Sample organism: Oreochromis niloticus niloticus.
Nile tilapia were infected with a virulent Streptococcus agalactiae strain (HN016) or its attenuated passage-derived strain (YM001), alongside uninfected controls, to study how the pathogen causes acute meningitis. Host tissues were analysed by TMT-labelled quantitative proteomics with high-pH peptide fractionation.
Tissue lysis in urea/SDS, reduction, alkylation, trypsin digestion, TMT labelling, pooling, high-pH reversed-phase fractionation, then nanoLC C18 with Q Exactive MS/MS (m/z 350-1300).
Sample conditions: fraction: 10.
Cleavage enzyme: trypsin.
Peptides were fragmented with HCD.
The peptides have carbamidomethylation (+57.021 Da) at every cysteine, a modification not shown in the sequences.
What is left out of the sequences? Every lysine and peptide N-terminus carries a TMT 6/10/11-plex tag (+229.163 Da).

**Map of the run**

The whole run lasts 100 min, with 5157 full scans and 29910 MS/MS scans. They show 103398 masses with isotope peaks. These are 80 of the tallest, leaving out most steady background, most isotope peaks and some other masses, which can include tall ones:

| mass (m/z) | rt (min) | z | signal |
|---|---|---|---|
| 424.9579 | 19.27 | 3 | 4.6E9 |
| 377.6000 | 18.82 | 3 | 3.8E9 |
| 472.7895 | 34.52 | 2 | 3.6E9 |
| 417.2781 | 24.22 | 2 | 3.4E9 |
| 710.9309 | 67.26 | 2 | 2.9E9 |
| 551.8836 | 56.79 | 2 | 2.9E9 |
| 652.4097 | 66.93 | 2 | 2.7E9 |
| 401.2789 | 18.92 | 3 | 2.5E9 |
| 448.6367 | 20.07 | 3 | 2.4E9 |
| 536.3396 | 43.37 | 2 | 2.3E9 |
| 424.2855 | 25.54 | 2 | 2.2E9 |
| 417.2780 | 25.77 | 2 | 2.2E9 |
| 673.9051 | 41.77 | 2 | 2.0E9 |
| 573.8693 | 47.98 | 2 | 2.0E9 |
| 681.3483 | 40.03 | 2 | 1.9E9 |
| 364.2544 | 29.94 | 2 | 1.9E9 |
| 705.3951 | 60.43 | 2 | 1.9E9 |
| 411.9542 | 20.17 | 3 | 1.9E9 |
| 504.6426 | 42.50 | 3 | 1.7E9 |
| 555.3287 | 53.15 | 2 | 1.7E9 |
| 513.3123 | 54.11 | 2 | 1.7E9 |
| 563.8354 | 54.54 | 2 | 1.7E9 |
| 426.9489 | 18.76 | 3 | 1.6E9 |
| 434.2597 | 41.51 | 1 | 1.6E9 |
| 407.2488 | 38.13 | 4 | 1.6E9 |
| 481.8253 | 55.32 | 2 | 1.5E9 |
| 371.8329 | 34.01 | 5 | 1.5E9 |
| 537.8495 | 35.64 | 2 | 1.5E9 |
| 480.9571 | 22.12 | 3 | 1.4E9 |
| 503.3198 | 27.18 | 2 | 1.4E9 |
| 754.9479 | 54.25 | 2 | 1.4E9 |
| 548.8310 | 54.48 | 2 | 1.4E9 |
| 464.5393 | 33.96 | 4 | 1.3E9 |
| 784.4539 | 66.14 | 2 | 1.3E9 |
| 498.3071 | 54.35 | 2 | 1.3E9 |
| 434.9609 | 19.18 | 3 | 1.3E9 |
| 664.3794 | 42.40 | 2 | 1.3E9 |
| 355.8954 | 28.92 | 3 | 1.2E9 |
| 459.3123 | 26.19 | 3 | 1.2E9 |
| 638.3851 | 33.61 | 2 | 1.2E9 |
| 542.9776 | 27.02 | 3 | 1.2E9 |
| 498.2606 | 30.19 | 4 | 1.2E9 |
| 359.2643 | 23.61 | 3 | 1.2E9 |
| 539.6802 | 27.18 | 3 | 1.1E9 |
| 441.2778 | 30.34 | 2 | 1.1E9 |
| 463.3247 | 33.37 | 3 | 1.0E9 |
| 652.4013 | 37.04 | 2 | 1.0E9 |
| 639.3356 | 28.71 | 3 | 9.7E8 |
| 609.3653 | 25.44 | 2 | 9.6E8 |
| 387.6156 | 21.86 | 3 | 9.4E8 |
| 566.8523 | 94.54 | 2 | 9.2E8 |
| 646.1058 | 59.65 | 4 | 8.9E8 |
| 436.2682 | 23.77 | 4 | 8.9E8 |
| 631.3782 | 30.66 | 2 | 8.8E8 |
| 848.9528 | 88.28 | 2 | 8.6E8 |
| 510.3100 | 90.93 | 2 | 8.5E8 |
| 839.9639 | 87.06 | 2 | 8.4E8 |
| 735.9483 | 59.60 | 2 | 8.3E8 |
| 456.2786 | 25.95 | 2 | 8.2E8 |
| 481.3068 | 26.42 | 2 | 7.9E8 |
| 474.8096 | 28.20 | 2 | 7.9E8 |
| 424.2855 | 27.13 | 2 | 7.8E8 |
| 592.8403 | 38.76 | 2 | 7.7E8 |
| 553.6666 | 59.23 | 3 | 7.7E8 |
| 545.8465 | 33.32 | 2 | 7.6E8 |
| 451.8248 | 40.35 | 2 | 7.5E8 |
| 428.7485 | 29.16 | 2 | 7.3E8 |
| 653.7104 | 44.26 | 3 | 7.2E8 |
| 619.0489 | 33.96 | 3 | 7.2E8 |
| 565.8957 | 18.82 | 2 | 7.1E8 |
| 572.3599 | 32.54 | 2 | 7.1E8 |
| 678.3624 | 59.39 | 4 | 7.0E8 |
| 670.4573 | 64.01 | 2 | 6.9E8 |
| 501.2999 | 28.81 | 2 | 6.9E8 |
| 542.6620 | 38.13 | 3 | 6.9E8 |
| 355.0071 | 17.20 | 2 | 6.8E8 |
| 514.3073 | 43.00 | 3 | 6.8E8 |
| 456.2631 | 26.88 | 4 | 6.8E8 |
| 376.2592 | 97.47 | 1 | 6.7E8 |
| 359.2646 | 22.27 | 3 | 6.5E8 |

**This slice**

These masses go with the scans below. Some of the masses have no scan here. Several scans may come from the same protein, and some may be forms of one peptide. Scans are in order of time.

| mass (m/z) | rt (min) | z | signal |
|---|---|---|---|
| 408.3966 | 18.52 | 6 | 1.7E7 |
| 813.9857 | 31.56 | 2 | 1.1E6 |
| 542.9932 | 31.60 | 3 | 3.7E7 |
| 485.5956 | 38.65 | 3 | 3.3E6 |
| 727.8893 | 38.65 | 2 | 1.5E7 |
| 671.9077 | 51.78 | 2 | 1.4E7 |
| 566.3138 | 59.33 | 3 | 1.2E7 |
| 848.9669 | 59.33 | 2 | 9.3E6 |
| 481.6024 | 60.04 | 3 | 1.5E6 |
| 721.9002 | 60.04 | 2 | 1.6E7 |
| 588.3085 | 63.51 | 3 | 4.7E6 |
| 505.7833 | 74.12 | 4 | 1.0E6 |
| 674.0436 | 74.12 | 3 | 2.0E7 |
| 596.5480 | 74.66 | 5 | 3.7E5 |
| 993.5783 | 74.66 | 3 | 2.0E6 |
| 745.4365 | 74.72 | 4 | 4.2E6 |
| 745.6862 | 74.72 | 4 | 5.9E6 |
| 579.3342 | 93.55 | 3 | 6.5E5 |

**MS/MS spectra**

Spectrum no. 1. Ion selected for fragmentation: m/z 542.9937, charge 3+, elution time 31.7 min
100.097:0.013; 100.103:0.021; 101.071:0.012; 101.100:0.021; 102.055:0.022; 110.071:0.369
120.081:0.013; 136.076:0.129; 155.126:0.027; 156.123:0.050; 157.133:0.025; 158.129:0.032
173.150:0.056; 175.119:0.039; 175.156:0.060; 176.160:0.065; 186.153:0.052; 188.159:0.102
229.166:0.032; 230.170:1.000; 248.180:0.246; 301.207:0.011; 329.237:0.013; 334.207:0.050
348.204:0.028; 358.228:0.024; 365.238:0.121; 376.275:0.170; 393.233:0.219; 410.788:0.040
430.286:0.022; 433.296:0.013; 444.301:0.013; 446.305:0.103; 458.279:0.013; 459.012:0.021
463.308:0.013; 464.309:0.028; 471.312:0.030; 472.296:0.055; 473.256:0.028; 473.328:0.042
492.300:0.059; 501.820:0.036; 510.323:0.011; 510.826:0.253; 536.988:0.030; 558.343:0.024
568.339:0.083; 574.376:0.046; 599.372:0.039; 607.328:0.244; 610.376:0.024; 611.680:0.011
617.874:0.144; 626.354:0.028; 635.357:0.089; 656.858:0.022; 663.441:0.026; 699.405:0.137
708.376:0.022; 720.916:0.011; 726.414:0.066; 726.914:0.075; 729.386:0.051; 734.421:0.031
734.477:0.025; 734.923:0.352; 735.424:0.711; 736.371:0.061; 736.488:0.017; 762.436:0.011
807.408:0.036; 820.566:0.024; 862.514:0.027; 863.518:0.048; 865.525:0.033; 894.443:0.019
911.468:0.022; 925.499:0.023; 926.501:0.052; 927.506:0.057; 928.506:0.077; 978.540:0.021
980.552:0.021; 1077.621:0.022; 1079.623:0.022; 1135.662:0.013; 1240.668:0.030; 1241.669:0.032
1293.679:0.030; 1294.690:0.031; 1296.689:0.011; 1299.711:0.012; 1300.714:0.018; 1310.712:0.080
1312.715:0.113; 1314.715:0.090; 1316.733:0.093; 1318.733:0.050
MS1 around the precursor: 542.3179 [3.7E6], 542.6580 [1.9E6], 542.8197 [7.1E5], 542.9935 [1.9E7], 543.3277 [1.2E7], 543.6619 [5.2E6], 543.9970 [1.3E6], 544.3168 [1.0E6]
ID: YVDEASKK - 99%
Protein: Small ribosomal subunit protein uS9 (rps16, I3ITR9)
Marked peaks:
230.170  tag ion
510.826  y5++
607.328  b3
393.233  b1
376.275  y1
617.874  y7++
136.076  Y immonium
365.238  a1
446.305  y4++
568.339  y6++
736.371  b4
492.300  b2
410.788  y3++
501.820  y5-H2O++
807.408  b5
536.988  parent-H2O+++
626.354  b7++
464.309  a2
820.566  y3
102.055  E immonium
708.376  a4
894.443  b6
1135.662  y6

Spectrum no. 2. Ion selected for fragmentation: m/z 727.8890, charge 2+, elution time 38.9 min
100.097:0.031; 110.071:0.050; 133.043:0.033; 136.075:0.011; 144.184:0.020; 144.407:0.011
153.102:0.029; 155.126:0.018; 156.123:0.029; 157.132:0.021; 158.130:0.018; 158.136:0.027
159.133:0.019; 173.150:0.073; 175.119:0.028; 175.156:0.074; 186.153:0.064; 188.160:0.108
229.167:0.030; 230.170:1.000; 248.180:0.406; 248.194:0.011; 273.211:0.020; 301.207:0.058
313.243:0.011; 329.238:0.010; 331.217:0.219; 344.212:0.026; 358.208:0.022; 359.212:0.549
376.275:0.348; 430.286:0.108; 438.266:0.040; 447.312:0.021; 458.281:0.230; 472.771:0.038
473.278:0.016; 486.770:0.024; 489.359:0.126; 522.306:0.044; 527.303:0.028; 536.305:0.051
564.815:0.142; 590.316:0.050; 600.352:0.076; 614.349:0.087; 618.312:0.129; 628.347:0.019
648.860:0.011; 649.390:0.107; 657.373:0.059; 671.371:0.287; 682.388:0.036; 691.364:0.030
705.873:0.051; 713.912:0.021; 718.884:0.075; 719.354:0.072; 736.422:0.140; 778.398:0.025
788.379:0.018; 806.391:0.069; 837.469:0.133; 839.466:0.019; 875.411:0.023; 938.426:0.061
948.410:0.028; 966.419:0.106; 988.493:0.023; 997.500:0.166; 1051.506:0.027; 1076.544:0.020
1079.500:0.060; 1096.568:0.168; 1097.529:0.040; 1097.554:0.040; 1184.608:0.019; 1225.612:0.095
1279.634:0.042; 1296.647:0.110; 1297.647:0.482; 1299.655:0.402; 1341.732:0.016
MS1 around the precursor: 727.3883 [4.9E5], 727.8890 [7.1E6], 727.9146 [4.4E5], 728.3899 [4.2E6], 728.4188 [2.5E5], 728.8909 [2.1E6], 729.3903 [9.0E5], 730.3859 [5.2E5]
ID: EVCTSCLK - 99%
Protein: LIM domain containing 2 (limd2, A0A669E6L9)
Marked peaks:
230.170  tag ion
359.212  b1
376.275  y1
458.281  b2
331.217  a1
1096.568  y7
997.500  y6
736.422  y4
837.469  y5
618.312  b3
489.359  y2
430.286  a2
649.390  y3
966.419  b6
718.884  parent-H2O++
719.354  b4
806.391  b5
938.426  a6
1079.500  b7
590.316  a3
133.043  C(cam) immonium
691.364  a4
948.410  b6-H2O
1051.506  a7
778.398  a5
788.379  b5-H2O

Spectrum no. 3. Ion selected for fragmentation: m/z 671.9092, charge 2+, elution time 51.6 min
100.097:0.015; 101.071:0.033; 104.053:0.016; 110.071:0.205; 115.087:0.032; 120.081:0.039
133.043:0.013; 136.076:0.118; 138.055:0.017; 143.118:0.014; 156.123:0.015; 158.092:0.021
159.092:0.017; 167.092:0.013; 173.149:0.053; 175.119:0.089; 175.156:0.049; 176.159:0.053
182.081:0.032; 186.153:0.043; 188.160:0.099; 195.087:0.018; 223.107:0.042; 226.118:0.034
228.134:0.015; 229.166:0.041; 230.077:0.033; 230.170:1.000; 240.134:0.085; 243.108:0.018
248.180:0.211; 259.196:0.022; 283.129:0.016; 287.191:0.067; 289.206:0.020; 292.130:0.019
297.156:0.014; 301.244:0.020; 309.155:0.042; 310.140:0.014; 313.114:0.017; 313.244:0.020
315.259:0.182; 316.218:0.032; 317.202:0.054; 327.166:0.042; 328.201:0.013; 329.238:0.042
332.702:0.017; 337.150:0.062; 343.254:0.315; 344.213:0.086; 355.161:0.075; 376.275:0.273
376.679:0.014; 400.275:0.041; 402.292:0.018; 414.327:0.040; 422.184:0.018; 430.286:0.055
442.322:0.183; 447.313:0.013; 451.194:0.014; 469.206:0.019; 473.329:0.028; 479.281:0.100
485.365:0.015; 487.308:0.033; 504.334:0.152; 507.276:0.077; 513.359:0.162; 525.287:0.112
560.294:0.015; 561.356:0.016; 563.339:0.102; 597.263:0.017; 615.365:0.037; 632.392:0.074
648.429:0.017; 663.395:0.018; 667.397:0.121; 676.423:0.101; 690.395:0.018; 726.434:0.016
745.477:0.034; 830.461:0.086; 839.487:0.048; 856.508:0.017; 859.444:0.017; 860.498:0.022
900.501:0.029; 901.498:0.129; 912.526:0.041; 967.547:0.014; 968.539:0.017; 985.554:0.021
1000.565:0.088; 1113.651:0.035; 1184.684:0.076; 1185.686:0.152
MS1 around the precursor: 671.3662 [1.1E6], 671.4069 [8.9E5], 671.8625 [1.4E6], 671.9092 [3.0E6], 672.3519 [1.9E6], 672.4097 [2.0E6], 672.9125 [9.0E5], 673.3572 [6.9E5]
ID: LVAYYQK - 99%
Protein: Small ribosomal subunit protein uS9 (rps16, I3ITR9)
Marked peaks:
230.170  tag ion
343.254  b1
376.275  y1
442.322  b2
315.259  a1
513.359  b3
504.334  y2
901.498  y5
667.397  y3
136.076  Y immonium
676.423  b4
1000.565  y6
830.461  y4
839.487  b5
414.327  a2
487.308  y2-NH3
101.071  Q immonium
663.395  parent-NH3++
648.429  a4
485.365  a3
967.547  b6

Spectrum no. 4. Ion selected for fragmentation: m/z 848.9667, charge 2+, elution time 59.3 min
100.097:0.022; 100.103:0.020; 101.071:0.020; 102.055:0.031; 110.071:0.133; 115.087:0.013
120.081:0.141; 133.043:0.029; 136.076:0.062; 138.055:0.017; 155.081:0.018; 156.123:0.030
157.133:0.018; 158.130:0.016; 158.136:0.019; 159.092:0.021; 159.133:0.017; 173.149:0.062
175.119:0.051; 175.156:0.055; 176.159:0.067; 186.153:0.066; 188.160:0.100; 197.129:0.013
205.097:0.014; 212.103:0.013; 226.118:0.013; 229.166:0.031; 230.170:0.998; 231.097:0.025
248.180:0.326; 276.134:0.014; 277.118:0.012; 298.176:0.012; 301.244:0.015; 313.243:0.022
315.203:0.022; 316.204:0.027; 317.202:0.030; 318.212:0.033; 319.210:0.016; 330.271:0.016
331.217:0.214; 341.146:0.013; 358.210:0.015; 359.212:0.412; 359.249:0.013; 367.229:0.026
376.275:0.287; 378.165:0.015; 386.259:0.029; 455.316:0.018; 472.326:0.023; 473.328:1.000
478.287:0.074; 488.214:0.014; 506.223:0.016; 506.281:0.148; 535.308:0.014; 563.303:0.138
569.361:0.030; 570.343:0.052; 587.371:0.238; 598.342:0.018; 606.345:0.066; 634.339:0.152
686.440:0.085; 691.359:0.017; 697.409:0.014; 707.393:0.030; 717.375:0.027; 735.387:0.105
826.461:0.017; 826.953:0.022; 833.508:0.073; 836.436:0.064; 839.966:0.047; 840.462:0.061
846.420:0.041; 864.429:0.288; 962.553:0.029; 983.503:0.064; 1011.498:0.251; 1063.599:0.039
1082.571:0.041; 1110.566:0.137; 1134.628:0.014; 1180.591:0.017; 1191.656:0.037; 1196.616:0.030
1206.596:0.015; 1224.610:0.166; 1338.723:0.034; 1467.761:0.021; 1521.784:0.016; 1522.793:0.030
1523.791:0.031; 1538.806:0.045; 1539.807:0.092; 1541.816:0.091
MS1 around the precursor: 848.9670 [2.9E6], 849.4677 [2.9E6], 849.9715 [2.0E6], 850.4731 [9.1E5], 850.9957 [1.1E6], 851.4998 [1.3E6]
ID: EFGATEFVNPK - 99%
Protein: S-(hydroxymethyl)glutathione dehydrogenase (LOC100695823, A0A669EI12)
Marked peaks:
473.328  y2
230.170  tag ion
359.212  b1
864.429  b6
376.275  y1
1011.498  b7
587.371  y3
331.217  a1
1224.610  b9
634.339  b4
506.281  b2
120.081  F immonium
563.303  b3
1110.566  b8
735.387  b5
686.440  y4
478.287  a2
833.508  y5
606.345  a4
983.503  a7
836.436  a6
840.462  parent-NH3++
570.343  y3-NH3
839.966  parent-H2O++
846.420  b6-H2O
1082.571  a8
1063.599  y7
1191.656  y9
1338.723  y10
102.055  E immonium
569.361  y3-H2O
707.393  a5
1196.616  a9
962.553  y6
717.375  b5-H2O
231.097  internal TE
455.316  y2-H2O
378.165  internal TEF
1206.596  b9-H2O
1134.628  y8
276.134  internal FGA
535.308  a3
205.097  internal FG
359.249  y1-NH3
212.103  internal NP
277.118  internal EF

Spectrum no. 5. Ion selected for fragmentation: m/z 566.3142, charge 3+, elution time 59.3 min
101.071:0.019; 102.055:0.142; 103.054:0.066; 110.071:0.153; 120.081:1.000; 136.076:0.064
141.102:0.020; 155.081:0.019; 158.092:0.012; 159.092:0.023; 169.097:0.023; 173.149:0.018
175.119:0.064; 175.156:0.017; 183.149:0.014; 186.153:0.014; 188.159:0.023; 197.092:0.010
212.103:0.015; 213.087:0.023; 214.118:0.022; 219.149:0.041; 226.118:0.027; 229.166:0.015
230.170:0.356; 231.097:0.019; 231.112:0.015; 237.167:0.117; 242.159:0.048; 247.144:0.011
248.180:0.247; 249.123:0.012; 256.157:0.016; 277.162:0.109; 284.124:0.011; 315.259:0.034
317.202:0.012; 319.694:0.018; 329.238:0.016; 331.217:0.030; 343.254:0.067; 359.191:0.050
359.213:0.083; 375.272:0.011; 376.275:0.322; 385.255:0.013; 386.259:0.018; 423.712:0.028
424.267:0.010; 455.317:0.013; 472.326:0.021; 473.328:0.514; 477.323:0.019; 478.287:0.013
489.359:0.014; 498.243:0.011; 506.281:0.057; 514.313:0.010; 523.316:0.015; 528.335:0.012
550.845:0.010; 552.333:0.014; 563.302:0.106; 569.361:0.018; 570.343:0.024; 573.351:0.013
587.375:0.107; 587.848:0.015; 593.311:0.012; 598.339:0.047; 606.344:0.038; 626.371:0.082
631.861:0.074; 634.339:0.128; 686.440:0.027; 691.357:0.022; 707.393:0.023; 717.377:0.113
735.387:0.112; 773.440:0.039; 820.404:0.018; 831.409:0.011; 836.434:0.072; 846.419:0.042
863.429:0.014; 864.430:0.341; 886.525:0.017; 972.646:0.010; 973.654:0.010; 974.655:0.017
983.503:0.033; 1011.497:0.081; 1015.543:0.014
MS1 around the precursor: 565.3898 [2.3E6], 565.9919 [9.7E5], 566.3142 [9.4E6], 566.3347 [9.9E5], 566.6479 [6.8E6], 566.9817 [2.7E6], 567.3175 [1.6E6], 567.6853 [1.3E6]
The same neutral mass as scan 4, in a different charge state and at about the same time. Recurring here: scan 4's b4, b5, b6, b7, y1, y2, y3 and y4.
ID: EFGATEFVNPK - 99%
Protein: S-(hydroxymethyl)glutathione dehydrogenase (LOC100695823, A0A669EI12)
Marked peaks:
120.081  F immonium
473.328  y2
230.170  tag ion
864.430  b6
376.275  y1
102.055  E immonium
634.339  b4
237.167  y2++
717.377  b5-H2O
735.387  b5
587.375  y3
563.302  b3
359.213  b1
1011.497  b7
836.434  a6
506.281  b2
846.419  b6-H2O
219.149  internal FV-CO
606.344  a4
983.503  a7
331.217  a1
686.440  y4
570.343  y3-NH3
213.087  internal TE-H2O
707.393  a5
214.118  internal VN
231.097  internal TE
569.361  y3-H2O
212.103  internal NP
478.287  a2
455.317  y2-H2O
247.144  internal FV

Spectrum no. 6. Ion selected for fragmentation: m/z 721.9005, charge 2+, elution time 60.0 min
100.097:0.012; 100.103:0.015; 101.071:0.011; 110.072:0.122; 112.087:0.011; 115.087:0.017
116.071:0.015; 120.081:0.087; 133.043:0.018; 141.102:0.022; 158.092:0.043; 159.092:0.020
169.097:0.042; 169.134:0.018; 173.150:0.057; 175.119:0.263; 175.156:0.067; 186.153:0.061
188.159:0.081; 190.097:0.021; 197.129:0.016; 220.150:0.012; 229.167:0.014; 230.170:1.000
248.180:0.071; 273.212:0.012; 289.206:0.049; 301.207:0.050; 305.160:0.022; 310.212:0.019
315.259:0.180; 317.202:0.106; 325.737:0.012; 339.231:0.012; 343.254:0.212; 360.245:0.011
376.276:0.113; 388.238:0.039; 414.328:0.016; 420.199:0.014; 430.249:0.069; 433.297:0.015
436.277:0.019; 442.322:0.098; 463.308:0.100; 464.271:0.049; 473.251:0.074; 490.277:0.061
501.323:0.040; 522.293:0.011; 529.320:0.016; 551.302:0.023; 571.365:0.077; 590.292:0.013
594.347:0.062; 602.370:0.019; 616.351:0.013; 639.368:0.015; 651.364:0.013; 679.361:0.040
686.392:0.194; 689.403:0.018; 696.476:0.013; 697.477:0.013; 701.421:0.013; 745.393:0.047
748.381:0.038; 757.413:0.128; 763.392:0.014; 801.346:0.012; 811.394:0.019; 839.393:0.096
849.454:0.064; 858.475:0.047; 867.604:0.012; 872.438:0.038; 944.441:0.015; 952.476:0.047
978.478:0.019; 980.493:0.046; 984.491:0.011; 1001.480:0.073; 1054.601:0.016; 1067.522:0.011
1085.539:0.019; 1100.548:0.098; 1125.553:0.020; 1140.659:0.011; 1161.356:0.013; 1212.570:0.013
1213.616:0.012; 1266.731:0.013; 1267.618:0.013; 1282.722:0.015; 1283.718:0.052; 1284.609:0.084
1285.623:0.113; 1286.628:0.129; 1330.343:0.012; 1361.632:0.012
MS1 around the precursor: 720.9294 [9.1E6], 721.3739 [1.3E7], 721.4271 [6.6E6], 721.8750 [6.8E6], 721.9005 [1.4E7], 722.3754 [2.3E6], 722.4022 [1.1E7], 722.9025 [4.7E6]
ID: LVEDYMSK - 99%
Protein: S-(hydroxymethyl)glutathione dehydrogenase (LOC100695823, A0A669EI12)
Marked peaks:
230.170  tag ion
343.254  b1
686.392  b4
315.259  a1
757.413  y4
376.276  y1
463.308  y2
1100.548  y7
442.322  b2
571.365  b3
1001.480  y6
849.454  b5
594.347  y3
980.493  b6
872.438  y5
414.328  a2
1067.522  b7

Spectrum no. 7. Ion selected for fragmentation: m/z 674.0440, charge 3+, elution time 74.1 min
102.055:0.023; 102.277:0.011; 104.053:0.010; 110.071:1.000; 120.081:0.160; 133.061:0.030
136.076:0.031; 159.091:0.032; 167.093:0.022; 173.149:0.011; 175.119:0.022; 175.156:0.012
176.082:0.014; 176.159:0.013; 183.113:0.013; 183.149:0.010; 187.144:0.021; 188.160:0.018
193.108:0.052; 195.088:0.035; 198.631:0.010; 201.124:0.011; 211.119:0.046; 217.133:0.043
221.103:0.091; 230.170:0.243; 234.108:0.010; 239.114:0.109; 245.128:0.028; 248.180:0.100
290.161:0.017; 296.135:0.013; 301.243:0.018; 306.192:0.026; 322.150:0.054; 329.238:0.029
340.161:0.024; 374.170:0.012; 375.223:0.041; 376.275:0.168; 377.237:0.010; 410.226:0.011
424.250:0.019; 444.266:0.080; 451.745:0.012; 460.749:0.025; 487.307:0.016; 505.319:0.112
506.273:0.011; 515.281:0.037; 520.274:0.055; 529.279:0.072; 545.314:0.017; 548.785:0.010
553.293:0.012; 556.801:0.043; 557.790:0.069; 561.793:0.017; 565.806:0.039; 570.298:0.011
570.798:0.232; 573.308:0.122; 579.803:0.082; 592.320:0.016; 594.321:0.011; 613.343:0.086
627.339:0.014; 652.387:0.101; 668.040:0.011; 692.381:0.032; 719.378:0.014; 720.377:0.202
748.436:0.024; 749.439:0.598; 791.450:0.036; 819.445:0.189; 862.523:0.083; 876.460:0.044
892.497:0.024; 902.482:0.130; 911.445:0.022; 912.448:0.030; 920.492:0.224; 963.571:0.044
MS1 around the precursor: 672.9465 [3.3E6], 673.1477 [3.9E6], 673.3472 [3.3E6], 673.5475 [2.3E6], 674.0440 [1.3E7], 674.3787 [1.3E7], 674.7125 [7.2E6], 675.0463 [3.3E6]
ID: VDEFVTHTLPFEK - 99%
Protein: S-(hydroxymethyl)glutathione dehydrogenase (LOC100695823, A0A669EI12)
Marked peaks:
110.071  H immonium
749.439  y4
230.170  tag ion
570.798  b8-H2O++
920.492  b6
720.377  b4
819.445  b5
376.275  y1
120.081  F immonium
902.482  b6-H2O
573.308  b3
505.319  y2
239.114  internal TH
652.387  y3
221.103  internal TH-H2O
862.523  y5
579.803  b8++
444.266  b2
529.279  b7++
520.274  b7-H2O++
322.150  internal THT-H2O
211.119  internal TH-CO
963.571  y6
217.133  internal PF-CO
375.223  y4++
791.450  a5
692.381  a4
329.238  b1
245.128  internal PF
340.161  internal THT
892.497  a6
102.055  E immonium
301.243  a1
545.314  a3
487.307  y2-H2O
627.339  b9-H2O++
183.113  internal VT-H2O
374.170  internal PFE
668.040  parent-H2O+++
201.124  internal VT

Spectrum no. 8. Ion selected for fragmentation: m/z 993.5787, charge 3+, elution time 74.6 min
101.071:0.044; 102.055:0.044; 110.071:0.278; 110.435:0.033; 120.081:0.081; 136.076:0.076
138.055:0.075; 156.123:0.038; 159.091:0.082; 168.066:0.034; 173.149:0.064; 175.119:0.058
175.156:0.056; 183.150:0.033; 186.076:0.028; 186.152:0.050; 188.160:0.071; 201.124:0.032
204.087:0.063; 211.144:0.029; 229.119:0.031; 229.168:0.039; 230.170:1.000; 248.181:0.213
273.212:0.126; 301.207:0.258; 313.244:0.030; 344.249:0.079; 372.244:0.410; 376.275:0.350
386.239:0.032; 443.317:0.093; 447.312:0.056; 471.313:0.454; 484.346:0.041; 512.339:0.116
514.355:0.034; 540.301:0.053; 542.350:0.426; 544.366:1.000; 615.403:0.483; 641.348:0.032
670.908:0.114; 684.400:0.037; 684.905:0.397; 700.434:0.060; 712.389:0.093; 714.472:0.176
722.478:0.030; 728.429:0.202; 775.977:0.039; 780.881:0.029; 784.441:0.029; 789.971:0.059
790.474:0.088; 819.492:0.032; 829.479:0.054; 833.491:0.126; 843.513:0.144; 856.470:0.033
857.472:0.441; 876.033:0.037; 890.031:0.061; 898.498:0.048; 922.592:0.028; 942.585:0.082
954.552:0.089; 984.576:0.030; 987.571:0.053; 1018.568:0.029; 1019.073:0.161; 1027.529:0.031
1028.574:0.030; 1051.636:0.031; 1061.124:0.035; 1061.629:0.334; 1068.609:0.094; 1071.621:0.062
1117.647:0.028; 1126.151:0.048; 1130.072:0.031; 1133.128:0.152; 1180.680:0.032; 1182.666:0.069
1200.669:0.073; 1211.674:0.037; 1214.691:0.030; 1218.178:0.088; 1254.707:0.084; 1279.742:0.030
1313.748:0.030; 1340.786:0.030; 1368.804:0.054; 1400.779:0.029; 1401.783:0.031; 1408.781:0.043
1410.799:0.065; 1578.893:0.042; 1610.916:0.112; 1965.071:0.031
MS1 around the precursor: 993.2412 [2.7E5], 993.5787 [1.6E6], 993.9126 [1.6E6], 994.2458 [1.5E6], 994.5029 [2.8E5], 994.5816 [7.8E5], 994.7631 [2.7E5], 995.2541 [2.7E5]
ID: AAVAWEPGKPLSIEEVEVAPAK - 99%
Protein: S-(hydroxymethyl)glutathione dehydrogenase (LOC100695823, A0A669EI12)
Marked peaks:
230.170  tag ion
544.366  y3
615.403  y4
471.313  b3
857.472  b6
542.350  b4
372.244  b2
684.905  b9++
376.275  y1
1061.629  y16++
301.207  b1
728.429  b5
714.472  y5
1019.073  b15++
1133.128  b17++
843.513  y6
833.491  b12++
273.212  a1
512.339  internal PGK
1610.916  y13
1068.609  b16++
443.317  a3
954.552  b14++
1218.178  b19++
790.474  b11++ 13C
1254.707  y19++
159.091  W immonium
942.585  y7
344.249  a2
1200.669  y9
1182.666  b18++
1071.621  y8
890.031  b13++
700.434  a5
789.971  b11++
447.312  y2
829.479  a6
1368.804  b9
540.301  internal PLSIE
987.571  parent-H2O+++
1126.151  y17++
102.055  E immonium
514.355  a4
183.150  internal PL-CO
201.124  internal LS
229.119  internal EV
1401.783  y11 13C
1313.748  y10
722.478  internal PGKPL
1400.779  y11
211.144  internal PL
1117.647  y17-NH3++

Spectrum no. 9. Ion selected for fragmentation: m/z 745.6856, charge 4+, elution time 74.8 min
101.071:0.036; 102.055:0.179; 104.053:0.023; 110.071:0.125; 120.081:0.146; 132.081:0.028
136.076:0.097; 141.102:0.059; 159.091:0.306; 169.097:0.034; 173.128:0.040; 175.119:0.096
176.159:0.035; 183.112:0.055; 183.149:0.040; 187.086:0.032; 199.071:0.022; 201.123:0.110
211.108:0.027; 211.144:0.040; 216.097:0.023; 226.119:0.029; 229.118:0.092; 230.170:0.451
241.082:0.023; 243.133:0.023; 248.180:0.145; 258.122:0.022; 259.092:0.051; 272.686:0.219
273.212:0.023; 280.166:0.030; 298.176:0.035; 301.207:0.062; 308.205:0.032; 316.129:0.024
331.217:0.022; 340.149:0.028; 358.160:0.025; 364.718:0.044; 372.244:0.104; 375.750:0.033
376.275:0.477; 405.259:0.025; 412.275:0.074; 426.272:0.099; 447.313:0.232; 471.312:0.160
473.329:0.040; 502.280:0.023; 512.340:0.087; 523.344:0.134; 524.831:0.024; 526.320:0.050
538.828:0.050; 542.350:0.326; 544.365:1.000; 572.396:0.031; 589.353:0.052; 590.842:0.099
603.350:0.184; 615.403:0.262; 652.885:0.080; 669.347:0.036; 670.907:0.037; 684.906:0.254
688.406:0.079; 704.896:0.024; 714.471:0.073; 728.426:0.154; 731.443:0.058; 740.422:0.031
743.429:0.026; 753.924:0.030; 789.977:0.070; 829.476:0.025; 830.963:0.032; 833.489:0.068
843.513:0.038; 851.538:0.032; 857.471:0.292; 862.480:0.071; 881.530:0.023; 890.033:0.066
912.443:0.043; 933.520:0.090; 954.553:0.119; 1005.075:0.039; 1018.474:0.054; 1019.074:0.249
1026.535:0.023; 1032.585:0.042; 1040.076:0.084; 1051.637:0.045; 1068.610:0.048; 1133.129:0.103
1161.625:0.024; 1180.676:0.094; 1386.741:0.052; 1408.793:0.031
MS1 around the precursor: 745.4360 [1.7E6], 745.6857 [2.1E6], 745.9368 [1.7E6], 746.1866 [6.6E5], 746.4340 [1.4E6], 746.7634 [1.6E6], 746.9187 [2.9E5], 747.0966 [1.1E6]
ID: AAVAWEPGKPLSIEEVEVAPAK via the M+1 peak - 99%
Protein: S-(hydroxymethyl)glutathione dehydrogenase (LOC100695823, A0A669EI12)
Marked peaks:
544.365  y3
376.275  y1
230.170  tag ion
542.350  b4
159.091  W immonium
857.471  b6
615.403  y4
684.906  b9++
1019.074  b15++
447.313  y2
272.686  y3++
102.055  E immonium
471.312  b3
728.426  b5
954.553  b14++
201.123  internal LS
372.244  b2
1133.129  b17++
229.118  internal EV
512.340  internal PGK
714.471  y5
789.977  b11++
833.489  b12++
890.033  b13++
301.207  b1
141.102  internal AP-CO
183.112  internal LS-H2O
259.092  internal EE
1068.610  b16++
173.128  internal LS-CO
183.149  internal PL-CO
211.144  internal PL
843.513  y6
669.347  internal PLSIEE
298.176  internal PLS
169.097  internal AP
308.205  y4++
280.166  internal PLS-H2O
340.149  internal EEV-H2O
211.108  internal EV-H2O
358.160  internal EEV
829.476  a6
316.129  internal WE
241.082  internal EE-H2O
273.212  a1
243.133  internal IE
258.122  internal AW

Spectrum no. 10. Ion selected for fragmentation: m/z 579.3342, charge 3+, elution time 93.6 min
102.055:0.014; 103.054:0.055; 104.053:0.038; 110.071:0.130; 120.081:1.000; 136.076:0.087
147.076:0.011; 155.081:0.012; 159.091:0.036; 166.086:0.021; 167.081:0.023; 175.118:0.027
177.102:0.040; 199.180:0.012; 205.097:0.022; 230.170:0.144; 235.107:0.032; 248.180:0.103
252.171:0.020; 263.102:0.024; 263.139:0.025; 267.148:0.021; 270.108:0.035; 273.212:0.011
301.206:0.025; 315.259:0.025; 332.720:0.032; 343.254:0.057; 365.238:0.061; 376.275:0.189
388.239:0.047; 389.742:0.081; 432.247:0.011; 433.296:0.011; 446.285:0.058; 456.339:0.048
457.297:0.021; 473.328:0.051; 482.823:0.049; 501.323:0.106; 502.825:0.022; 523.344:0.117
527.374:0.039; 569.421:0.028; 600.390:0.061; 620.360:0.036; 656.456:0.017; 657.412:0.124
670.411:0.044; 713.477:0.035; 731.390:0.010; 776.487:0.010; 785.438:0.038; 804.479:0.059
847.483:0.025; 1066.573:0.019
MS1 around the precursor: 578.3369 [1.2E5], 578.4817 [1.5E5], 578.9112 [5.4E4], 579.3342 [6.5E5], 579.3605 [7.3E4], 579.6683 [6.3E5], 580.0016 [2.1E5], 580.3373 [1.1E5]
ID: ASLVGFFDFFK - 99%
Protein: Protein O-glucosyltransferase 3 (POGLUT3, I3JY89)
Marked peaks:
120.081  F immonium
376.275  y1
230.170  tag ion
657.412  b5
523.344  y2
501.323  b3
600.390  b4
804.479  b6
473.328  a3
388.239  b2
670.411  y3
177.102  internal GF-CO
785.438  y4
235.107  internal FD-CO
301.206  b1
263.102  internal FD
205.097  internal GF
1066.573  b8
273.212  a1
776.487  a6

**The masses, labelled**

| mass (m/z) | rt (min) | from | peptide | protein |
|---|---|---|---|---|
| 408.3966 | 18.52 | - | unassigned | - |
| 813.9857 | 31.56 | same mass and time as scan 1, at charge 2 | YVDEASKK | rps16 |
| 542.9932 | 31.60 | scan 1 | YVDEASKK | rps16 |
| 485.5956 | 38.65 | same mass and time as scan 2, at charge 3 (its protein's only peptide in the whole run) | EVCTSCLK | limd2 (rests on one peptide) |
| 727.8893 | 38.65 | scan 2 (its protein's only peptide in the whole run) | EVCTSCLK | limd2 (rests on one peptide) |
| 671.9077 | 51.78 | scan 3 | LVAYYQK | rps16 |
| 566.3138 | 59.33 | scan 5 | EFGATEFVNPK | S-(hydroxymethyl)glutathione dehydrogenase (A0A669EI12) |
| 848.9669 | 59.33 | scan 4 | EFGATEFVNPK | S-(hydroxymethyl)glutathione dehydrogenase (A0A669EI12) |
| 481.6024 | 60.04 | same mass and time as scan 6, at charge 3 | LVEDYMSK | S-(hydroxymethyl)glutathione dehydrogenase (A0A669EI12) |
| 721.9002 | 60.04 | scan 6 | LVEDYMSK | S-(hydroxymethyl)glutathione dehydrogenase (A0A669EI12) |
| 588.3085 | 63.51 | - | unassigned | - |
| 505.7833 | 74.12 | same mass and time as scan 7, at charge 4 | VDEFVTHTLPFEK | S-(hydroxymethyl)glutathione dehydrogenase (A0A669EI12) |
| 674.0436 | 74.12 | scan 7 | VDEFVTHTLPFEK | S-(hydroxymethyl)glutathione dehydrogenase (A0A669EI12) |
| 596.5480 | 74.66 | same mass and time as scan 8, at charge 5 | AAVAWEPGKPLSIEEVEVAPAK | S-(hydroxymethyl)glutathione dehydrogenase (A0A669EI12) |
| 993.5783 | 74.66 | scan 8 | AAVAWEPGKPLSIEEVEVAPAK | S-(hydroxymethyl)glutathione dehydrogenase (A0A669EI12) |
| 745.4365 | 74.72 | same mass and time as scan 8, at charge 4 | AAVAWEPGKPLSIEEVEVAPAK | S-(hydroxymethyl)glutathione dehydrogenase (A0A669EI12) |
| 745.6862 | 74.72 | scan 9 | AAVAWEPGKPLSIEEVEVAPAK via the M+1 peak | S-(hydroxymethyl)glutathione dehydrogenase (A0A669EI12) |
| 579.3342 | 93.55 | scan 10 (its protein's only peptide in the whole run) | ASLVGFFDFFK | POGLUT3 (rests on one peptide) |

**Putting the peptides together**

- Scans 1 and 3: 2 peptides of Small ribosomal subunit protein uS9 (rps16, I3ITR9). These scans cover residues 92-106 of its 146 residues.
- Scans 4, 5, 6, 7, 8 and 9: 4 peptides of S-(hydroxymethyl)glutathione dehydrogenase (LOC100695823, A0A669EI12). These scans cover residues 31-52, 255-265, 352-359 and 363-375 of its 395 residues.